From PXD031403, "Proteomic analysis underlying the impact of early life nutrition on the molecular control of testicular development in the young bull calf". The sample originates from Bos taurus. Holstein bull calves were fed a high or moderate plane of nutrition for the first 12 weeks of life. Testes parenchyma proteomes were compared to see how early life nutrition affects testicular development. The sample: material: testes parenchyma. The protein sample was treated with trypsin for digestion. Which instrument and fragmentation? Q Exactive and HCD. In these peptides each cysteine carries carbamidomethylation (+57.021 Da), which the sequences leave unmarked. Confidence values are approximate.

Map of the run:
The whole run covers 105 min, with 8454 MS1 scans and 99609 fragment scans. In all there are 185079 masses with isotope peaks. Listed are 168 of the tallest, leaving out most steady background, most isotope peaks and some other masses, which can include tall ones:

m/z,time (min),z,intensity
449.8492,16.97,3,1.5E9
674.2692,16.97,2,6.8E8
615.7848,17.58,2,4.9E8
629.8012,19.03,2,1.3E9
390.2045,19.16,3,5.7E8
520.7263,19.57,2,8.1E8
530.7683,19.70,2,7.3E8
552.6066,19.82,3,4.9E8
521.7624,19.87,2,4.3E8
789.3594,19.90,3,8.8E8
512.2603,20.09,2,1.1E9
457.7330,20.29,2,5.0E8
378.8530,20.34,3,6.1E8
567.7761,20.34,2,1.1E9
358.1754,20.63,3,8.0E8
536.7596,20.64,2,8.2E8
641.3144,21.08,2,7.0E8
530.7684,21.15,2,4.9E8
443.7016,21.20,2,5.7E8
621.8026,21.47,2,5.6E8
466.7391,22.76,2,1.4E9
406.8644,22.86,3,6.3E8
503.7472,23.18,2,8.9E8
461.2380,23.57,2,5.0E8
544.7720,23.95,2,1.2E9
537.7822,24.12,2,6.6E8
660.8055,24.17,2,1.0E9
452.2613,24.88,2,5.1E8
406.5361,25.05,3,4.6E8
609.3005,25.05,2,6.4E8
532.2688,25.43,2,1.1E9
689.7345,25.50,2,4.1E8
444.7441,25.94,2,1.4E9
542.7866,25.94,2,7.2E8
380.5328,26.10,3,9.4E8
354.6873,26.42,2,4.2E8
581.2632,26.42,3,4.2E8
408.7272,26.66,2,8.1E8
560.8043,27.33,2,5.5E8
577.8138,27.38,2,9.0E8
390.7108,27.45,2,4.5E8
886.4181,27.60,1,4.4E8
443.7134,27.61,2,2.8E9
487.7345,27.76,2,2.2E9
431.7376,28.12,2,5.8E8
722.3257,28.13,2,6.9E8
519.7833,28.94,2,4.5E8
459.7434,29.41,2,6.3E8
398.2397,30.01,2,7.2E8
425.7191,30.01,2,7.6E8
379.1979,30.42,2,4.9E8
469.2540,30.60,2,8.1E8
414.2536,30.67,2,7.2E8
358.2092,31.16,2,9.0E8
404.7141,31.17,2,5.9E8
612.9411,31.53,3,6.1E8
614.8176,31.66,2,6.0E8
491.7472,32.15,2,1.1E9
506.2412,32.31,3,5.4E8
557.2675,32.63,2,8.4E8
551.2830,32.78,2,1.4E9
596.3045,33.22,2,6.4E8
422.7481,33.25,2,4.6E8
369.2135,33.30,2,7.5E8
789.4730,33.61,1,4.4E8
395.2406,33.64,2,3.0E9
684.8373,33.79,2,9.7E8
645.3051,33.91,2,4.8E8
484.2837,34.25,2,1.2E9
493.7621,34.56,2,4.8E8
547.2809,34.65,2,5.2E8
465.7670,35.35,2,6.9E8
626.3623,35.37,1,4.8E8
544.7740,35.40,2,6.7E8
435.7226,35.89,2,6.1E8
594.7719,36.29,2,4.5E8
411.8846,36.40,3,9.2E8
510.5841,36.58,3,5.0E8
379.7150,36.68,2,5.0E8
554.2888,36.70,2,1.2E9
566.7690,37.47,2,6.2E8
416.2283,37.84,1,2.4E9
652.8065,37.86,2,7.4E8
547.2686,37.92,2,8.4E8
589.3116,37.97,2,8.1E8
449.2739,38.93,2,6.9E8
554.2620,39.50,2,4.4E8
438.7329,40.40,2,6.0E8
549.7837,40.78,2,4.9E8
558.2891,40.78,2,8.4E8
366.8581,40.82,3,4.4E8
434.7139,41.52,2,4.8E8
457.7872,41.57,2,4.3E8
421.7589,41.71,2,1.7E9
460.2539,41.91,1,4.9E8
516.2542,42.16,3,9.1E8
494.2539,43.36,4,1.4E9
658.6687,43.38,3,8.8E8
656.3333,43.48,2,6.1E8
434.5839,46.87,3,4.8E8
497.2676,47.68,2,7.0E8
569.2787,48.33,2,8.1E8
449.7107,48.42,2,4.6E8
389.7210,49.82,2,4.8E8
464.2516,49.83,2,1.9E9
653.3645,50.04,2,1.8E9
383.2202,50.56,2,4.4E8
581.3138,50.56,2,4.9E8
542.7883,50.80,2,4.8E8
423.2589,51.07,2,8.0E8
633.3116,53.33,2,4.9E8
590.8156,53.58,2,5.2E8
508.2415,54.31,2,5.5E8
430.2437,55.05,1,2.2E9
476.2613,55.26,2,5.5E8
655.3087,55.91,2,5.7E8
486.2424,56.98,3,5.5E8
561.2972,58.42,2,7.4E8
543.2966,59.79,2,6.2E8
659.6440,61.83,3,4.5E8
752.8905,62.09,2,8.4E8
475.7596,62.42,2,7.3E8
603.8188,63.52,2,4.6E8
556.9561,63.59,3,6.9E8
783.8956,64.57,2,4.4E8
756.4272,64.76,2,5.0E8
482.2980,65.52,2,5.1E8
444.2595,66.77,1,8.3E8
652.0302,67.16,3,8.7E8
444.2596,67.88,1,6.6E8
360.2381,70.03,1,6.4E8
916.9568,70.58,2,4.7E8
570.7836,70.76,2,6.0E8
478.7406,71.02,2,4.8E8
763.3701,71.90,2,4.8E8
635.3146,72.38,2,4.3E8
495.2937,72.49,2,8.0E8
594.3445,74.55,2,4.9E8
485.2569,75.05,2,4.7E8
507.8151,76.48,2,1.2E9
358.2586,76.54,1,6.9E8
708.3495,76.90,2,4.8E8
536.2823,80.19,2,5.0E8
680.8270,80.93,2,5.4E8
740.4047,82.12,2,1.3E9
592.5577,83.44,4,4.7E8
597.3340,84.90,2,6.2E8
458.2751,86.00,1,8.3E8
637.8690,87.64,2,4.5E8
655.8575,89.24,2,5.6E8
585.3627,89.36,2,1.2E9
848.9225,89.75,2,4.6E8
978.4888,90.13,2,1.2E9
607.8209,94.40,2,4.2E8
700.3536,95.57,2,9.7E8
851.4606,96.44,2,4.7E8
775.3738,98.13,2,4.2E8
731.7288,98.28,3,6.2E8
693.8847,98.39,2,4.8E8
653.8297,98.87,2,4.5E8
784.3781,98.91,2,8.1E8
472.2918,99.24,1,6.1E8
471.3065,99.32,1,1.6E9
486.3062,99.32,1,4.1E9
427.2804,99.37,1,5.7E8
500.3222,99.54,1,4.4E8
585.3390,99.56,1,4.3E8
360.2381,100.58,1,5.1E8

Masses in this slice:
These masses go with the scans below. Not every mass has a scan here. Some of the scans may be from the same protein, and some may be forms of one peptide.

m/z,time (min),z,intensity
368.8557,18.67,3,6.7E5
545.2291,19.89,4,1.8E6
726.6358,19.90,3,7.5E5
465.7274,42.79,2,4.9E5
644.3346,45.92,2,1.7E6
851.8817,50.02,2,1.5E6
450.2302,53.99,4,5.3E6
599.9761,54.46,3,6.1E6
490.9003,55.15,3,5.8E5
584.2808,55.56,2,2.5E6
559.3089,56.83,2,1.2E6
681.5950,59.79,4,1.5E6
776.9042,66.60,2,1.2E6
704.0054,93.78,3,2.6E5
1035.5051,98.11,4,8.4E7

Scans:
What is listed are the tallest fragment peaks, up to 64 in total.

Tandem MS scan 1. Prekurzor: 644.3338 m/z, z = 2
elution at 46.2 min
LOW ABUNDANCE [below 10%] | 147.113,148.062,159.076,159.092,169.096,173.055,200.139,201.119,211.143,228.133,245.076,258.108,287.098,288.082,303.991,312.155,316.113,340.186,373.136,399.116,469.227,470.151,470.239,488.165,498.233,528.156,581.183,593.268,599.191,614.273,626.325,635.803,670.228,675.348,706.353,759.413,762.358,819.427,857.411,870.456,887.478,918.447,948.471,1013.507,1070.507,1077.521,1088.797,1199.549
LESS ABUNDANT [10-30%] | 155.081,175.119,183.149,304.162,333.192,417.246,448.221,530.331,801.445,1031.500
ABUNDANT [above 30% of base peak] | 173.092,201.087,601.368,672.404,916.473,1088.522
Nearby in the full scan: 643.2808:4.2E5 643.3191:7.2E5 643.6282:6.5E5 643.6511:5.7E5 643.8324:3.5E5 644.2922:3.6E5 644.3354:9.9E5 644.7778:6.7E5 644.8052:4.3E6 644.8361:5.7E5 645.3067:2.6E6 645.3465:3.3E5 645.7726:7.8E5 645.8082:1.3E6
Best hit: PIEEIIM(+15.99)QNGK, 0.70
Protein: Rab GDP dissociation inhibitor beta (GDI2, P50397), if the peptide is right
Identified fragments: 147.113 is y1, 183.149 is a2, 211.143 is b2, 340.186 is b3, 469.227 is b4, 593.268 is y5, 706.353 is y6, 819.427 is y7, 948.471 is y8, 1077.521 is y9

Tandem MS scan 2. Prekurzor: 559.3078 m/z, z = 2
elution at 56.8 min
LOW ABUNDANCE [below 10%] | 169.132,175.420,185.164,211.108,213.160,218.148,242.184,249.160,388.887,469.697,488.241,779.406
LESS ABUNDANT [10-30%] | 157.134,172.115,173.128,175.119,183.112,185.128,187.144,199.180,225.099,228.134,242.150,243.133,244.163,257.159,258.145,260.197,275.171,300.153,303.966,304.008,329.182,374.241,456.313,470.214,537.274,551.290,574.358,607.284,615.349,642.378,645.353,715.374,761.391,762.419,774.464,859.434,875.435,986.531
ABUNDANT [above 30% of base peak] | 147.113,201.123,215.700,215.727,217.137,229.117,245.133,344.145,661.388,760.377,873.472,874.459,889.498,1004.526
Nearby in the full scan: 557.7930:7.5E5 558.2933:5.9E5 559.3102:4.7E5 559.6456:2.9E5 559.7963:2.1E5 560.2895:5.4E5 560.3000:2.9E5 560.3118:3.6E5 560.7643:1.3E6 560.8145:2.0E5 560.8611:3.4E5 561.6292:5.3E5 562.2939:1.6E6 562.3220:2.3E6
Best hit: LDDLSSIVQK, 0.99
Protein: Nuclear RNA export factor 1 (NXF1, Q1RMS5)
Identified fragments: 147.113 is y1, 201.123 is a2, 211.108 is b2-H2O, 229.117 is b2, 257.159 is y2-H2O, 258.145 is y2-NH3, 275.171 is y2, 344.145 is b3, 374.241 is y3, 574.358 is y5, 661.388 is y6, 774.464 is y7, 889.498 is y8, 1004.526 is y9

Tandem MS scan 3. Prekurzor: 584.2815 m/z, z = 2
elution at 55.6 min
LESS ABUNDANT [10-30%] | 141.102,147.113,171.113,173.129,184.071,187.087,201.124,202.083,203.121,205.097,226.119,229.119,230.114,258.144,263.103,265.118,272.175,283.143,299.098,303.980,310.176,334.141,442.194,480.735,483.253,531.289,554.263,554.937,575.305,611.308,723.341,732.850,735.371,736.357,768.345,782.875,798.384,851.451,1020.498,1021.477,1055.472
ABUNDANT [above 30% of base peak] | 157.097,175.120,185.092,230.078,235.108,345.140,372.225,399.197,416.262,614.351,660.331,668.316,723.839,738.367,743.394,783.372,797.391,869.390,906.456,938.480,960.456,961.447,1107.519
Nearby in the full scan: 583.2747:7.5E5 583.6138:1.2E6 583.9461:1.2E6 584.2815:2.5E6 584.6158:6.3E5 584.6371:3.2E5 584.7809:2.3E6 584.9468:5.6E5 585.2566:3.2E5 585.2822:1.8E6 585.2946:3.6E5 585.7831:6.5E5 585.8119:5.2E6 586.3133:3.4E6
Best hit: NDSIYDALEK, 0.90
Protein: Bis(5'-adenosyl)-triphosphatase (FHIT, Q1KZG4)
Identified fragments: 147.113 is y1, 202.083 is a2, 230.078 is b2, 258.144 is y2-H2O, 299.098 is b3-H2O, 575.305 is y5, 738.367 is y6, 851.451 is y7, 938.480 is y8
Looks chimeric with: SPTQDIFYHEDQIR, 3+, precursor 583.61. Ions: 175.120 is y1, 185.092 is b2, 416.262 is y3, 531.289 is y4, 660.331 is y5, 797.391 is y6, 960.456 is y7, 1107.519 is y8

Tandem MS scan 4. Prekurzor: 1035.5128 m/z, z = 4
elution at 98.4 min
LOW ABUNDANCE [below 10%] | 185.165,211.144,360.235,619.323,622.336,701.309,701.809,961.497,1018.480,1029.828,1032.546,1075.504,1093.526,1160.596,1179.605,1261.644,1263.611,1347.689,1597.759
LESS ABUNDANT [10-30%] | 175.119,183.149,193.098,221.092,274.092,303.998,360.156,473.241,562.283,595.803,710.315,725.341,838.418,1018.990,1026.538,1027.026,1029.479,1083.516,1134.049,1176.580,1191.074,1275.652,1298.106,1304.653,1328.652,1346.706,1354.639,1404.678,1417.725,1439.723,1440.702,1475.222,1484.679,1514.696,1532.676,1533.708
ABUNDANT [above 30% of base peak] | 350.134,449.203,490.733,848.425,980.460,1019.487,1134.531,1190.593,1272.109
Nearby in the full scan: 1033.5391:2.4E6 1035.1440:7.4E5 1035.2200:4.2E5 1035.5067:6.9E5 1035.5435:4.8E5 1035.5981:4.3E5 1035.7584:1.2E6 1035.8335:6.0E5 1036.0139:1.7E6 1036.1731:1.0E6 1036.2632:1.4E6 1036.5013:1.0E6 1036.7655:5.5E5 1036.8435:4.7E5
Best hit: LVSEMTQHYENSLPEDLTVHVGDIVAAPLPTNGSWYR, 0.90
Protein: Tudor and KH domain-containing protein (TDRKH, A0AAA9SM86)
Identified fragments: 175.119 is y1, 185.165 is a2, 490.733 is y8^2+, 595.803 is y10^2+, 701.309 is b12-H2O^2+, 701.809 is b12-NH3^2+, 710.315 is b12^2+, 980.460 is y8, 1026.538 is y19^2+, 1190.593 is y10, 1261.644 is y11, 1298.106 is b23^2+, 1354.639 is b24^2+, 1475.222 is b27^2+, 1514.696 is b13-H2O

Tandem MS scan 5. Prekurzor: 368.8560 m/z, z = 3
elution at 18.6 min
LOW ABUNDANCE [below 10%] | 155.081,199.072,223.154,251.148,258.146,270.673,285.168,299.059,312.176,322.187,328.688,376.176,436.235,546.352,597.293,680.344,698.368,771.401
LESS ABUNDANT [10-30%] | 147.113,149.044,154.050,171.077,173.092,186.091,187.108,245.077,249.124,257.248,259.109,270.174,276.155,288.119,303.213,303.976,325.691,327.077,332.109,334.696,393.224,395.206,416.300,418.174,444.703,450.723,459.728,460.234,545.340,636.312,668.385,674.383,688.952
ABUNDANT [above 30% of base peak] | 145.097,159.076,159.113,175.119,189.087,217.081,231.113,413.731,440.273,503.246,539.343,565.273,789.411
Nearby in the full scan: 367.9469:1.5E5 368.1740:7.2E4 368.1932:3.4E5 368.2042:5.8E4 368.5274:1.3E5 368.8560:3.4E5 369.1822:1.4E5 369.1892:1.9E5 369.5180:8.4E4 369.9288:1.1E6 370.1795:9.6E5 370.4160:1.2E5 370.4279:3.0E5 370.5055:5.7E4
Best hit: VSEDEELRK, 0.99
Protein: Tudor and KH domain-containing protein (TDRKH, A0AAA9SM86)
Identified fragments: 147.113 is y1, 159.113 is a2, 187.108 is b2, 303.213 is y2, 328.688 is y5-H2O^2+, 332.109 is internal SED, 395.206 is y6^2+, 416.300 is y3, 450.723 is y7-H2O^2+, 459.728 is y7^2+, 503.246 is y8^2+, 545.340 is y4, 674.383 is y5, 771.401 is y6-H2O, 789.411 is y6

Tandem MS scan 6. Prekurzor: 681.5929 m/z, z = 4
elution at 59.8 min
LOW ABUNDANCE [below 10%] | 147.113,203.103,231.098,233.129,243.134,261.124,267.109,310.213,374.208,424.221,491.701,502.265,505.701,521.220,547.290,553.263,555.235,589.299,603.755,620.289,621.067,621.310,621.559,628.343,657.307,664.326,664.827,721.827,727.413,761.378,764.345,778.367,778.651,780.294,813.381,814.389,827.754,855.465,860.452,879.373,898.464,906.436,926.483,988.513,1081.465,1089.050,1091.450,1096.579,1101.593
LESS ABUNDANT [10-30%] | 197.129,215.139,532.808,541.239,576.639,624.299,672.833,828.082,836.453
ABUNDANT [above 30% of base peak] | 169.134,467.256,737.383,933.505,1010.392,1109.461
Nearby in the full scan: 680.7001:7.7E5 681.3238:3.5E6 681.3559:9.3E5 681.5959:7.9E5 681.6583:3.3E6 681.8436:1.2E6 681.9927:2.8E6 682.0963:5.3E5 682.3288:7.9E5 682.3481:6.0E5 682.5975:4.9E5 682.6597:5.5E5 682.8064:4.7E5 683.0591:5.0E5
Best hit: LEPAHPHLQGMSQEELAQVATHATK, 0.90
Protein: Peptidoglycan recognition protein 1 (PGLYRP2, E1BH94)
Identified fragments: 147.113 is y1, 215.139 is a2, 243.134 is b2, 621.067 is y23^4+, 628.343 is y6, 727.413 is y7, 778.367 is b14^2+, 827.754 is y23^3+, 828.082 is y23^3+ iso1, 855.465 is y8, 906.436 is y17-NH3^2+

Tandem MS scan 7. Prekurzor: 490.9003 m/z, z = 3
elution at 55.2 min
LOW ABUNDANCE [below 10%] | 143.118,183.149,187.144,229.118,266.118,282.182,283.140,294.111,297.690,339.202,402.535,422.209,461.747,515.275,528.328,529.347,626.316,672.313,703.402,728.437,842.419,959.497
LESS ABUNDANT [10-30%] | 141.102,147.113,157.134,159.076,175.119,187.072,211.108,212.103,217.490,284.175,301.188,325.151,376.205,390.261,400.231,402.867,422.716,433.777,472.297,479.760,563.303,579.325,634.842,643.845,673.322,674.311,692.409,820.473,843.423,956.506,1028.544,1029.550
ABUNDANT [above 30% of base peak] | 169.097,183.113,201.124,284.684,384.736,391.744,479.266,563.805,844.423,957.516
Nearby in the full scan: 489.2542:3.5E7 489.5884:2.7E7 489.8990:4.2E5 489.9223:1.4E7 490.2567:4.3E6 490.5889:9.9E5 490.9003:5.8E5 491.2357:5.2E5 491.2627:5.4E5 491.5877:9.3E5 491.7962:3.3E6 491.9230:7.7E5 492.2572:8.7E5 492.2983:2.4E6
Best hit: unknown

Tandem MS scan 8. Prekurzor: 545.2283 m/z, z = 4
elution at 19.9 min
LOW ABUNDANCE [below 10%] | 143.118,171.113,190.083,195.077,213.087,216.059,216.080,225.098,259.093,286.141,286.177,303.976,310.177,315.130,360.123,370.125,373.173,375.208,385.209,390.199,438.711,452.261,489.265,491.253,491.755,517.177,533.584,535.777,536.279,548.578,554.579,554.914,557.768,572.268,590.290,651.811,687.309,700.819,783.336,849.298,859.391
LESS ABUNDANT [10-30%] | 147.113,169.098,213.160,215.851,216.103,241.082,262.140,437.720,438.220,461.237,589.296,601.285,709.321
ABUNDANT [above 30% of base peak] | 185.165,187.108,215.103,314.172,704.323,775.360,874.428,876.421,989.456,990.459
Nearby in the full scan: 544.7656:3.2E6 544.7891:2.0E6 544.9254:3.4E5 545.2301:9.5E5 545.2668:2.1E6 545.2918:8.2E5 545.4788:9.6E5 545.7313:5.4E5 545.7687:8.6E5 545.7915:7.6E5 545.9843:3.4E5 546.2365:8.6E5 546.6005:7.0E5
Best hit: EEEEPM(+15.99)DTSSVNHTEHYK, 0.90
Protein: Heterogeneous nuclear ribonucleoprotein R (HNRNPR, A0AAA9S1S4)
Identified fragments: 147.113 is y1, 241.082 is b2-H2O, 259.093 is b2, 310.177 is y2, 370.125 is b3-H2O, 517.177 is b4, 554.579 is y14^3+, 554.914 is y14^3+ iso1, 557.768 is y9^2+, 601.285 is y10^2+, 651.811 is y11^2+, 709.321 is y12^2+

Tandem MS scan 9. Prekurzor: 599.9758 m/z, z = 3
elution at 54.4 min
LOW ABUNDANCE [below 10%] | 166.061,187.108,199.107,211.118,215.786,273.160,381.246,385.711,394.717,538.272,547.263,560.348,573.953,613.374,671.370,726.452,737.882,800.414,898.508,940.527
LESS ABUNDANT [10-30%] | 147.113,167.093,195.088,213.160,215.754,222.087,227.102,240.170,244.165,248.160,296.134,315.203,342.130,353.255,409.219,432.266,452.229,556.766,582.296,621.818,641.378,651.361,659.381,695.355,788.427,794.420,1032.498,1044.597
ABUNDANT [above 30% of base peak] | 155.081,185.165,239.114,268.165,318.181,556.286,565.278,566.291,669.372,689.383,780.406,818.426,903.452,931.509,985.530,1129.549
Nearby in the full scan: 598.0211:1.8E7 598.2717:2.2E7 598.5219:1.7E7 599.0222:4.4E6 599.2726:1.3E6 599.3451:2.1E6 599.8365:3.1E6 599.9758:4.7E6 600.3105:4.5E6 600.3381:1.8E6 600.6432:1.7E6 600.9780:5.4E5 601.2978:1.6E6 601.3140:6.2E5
Best hit: THGLFLPEDENLREK, 0.99
Protein: Aspartyl/asparaginyl beta-hydroxylase (ASPH, Q28056)
Identified fragments: 147.113 is y1, 167.093 is internal HG-CO, 195.088 is internal HG, 199.107 is internal PE-CO, 211.118 is a2, 227.102 is internal PE, 239.114 is b2, 296.134 is b3, 318.181 is internal GLF, 342.130 is internal PED, 385.711 is y6-H2O^2+, 394.717 is y6^2+, 409.219 is b4, 452.229 is y7^2+, 538.272 is b5-H2O, 556.286 is b5, 556.766 is y9-NH3^2+, 565.278 is y9^2+, 566.291 is y14^3+, 621.818 is y10^2+, 641.378 is y5-H2O, 651.361 is b6-H2O, 659.381 is y5, 669.372 is b6, 695.355 is y11^2+, 780.406 is y13^2+, 788.427 is y6, 903.452 is y7, 1032.498 is y8, 1129.549 is y9

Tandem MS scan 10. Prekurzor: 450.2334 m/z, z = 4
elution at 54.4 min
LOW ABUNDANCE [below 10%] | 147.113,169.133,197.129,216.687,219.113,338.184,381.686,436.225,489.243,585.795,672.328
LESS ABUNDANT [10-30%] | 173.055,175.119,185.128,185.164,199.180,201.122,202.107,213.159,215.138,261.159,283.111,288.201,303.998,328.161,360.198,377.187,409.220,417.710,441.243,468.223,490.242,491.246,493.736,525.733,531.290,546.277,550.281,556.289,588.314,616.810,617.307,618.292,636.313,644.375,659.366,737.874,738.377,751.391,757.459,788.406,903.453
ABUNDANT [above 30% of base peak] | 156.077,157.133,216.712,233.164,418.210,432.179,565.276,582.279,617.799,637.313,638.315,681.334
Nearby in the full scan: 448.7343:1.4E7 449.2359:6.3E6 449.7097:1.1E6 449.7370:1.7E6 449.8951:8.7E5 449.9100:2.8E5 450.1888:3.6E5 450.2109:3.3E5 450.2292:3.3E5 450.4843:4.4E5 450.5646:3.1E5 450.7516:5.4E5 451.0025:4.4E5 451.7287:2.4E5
Same neutral mass as scan 9, in a different charge state and at about the same time. Shared peaks include scan 9's b4, b5, y1, y7 and y9^2+.
Best hit: THGLFLPEDENLREK, 0.90
Protein: Aspartyl/asparaginyl beta-hydroxylase (ASPH, Q28056)
Identified fragments: 147.113 is y1, 377.187 is y9^3+, 409.220 is b4, 556.289 is b5, 565.276 is y9^2+, 618.292 is b11-H2O^2+, 903.453 is y7

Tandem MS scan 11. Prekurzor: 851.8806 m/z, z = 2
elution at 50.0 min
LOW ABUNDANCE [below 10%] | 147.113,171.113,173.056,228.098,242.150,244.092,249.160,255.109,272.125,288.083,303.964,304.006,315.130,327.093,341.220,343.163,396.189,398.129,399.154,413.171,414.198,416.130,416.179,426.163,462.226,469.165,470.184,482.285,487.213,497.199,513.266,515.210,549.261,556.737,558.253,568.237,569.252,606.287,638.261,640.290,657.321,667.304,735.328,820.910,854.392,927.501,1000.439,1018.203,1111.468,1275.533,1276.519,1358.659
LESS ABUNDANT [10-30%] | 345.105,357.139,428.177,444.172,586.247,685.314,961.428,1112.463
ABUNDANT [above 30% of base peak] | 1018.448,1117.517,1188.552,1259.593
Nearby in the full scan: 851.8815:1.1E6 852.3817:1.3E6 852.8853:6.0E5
Best hit: GDGDVAAVGPEEGSWEK, 0.99
Protein: Tudor and KH domain-containing protein (TDRKH, A0AAA9SM86)
Identified fragments: 147.113 is y1, 171.113 is internal VA, 173.056 is b2, 242.150 is internal VAA, 272.125 is internal GDV, 288.083 is internal DGD, 327.093 is b4-H2O, 341.220 is internal VAAV, 343.163 is internal GDVA, 345.105 is b4, 416.179 is a5, 426.163 is b5-H2O, 444.172 is b5, 487.213 is a6, 497.199 is b6-H2O, 515.210 is b6, 549.261 is y4, 558.253 is a7, 568.237 is b7-H2O, 586.247 is b7, 606.287 is y5, 657.321 is a8, 667.304 is b8-H2O, 685.314 is b8, 735.328 is y6, 961.428 is y8, 1000.439 is y9-H2O, 1018.448 is y9, 1117.517 is y10, 1188.552 is y11, 1259.593 is y12, 1358.659 is y13

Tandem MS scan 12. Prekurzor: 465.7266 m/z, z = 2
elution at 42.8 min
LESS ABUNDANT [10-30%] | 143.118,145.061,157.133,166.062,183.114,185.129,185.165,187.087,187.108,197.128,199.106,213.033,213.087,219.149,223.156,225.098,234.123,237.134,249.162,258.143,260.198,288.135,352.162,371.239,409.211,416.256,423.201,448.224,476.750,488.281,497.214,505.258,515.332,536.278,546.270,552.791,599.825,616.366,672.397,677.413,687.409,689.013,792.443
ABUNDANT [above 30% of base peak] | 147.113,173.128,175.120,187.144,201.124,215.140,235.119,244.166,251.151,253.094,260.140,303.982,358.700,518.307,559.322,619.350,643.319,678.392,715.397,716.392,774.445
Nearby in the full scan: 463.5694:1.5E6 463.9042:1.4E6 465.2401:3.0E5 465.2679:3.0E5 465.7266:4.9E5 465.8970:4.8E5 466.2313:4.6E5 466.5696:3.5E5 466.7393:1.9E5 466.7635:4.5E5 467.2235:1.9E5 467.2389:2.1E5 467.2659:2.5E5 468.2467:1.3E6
Best hit: TWPHFDK, 0.90
Protein: Peptidoglycan recognition protein 1 (PGLYRP2, E1BH94)
Identified fragments: 147.113 is y1, 260.140 is a2, 288.135 is b2, 409.211 is y3, 546.270 is y4, 643.319 is y5

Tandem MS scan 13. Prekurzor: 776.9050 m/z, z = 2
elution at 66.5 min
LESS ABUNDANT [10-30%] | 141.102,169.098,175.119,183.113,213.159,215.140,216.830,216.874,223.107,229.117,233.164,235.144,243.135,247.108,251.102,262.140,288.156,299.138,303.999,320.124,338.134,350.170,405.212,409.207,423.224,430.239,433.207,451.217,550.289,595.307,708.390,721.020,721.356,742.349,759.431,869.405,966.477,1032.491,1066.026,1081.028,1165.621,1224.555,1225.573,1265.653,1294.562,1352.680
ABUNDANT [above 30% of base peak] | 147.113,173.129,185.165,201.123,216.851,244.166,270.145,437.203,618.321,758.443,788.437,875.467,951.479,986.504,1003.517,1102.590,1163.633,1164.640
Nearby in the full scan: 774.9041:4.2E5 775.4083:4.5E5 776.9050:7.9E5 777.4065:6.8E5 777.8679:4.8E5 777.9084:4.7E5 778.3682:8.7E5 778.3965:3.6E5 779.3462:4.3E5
Best hit: ISSYVQSGISTWPK, 0.99
Protein: Tudor and KH domain-containing protein (TDRKH, A0AAA9SM86)
Identified fragments: 147.113 is y1, 173.129 is a2, 183.113 is b2-H2O, 201.123 is b2, 223.107 is internal SY-CO, 244.166 is y2, 251.102 is internal SY, 270.145 is b3-H2O, 288.156 is b3, 320.124 is internal SSY-H2O, 338.134 is internal SSY, 350.170 is internal SYV, 423.224 is a4, 430.239 is y3, 433.207 is b4-H2O, 437.203 is internal SSYV, 451.217 is b4, 550.289 is b5, 618.321 is y5, 788.437 is y7, 875.467 is y8, 986.504 is y9-NH3, 1003.517 is y9, 1102.590 is y10, 1265.653 is y11, 1352.680 is y12

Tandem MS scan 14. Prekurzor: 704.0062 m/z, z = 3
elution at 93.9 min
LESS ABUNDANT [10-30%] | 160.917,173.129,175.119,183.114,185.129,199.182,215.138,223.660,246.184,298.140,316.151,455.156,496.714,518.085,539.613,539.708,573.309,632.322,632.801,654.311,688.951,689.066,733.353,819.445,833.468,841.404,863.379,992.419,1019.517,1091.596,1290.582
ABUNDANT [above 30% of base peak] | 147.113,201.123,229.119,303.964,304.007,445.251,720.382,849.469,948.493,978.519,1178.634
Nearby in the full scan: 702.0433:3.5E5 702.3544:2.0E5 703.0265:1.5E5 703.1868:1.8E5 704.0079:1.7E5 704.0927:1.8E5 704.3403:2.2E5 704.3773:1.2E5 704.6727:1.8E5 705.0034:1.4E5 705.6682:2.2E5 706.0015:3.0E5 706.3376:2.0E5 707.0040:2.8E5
Best hit: FRDMSPEEVADLFQAAQR, 0.99
Protein: Bis(5'-adenosyl)-triphosphatase (FHIT, Q1KZG4)
Identified fragments: 175.119 is y1, 445.251 is y4, 496.714 is b8^2+, 573.309 is y5, 720.382 is y6, 833.468 is y7, 863.379 is b7, 948.493 is y8, 992.419 is b8, 1019.517 is y9

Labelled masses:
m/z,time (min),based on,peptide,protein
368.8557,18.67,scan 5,VSEDEELRK,TDRKH
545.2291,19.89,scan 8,EEEEPM(+15.99)DTSSVNHTEHYK,HNRNPR
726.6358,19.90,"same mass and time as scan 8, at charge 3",EEEEPM(+15.99)DTSSVNHTEHYK,HNRNPR
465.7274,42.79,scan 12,TWPHFDK,PGLYRP2
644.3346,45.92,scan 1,PIEEIIM(+15.99)QNGK (uncertain),"GDI2, if the peptide is right"
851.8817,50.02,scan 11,GDGDVAAVGPEEGSWEK,TDRKH
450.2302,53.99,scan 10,THGLFLPEDENLREK,ASPH
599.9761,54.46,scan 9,THGLFLPEDENLREK,ASPH
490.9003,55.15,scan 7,unlabelled,-
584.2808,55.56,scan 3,NDSIYDALEK,FHIT
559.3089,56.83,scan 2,LDDLSSIVQK,NXF1
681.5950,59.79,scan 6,LEPAHPHLQGMSQEELAQVATHATK,PGLYRP2
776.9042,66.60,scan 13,ISSYVQSGISTWPK,TDRKH
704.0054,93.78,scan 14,FRDMSPEEVADLFQAAQR,FHIT
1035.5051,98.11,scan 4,LVSEMTQHYENSLPEDLTVHVGDIVAAPLPTNGSWYR,TDRKH

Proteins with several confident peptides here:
- Scans 3 and 14: 2 peptides of Bis(5'-adenosyl)-triphosphatase (FHIT, Q1KZG4). These scans cover residues 47-64 and 110-119 of its 149 residues.
- Scans 4, 5, 11 and 13: 4 peptides of Tudor and KH domain-containing protein (TDRKH, A0AAA9SM86). These scans cover residues 194-202, 257-273, 353-389 and 472-485 of its 577 residues.
- Scans 6 and 12: 2 peptides of Peptidoglycan recognition protein 1 (PGLYRP2, E1BH94). These scans cover residues 361-385 and 556-562 of its 591 residues.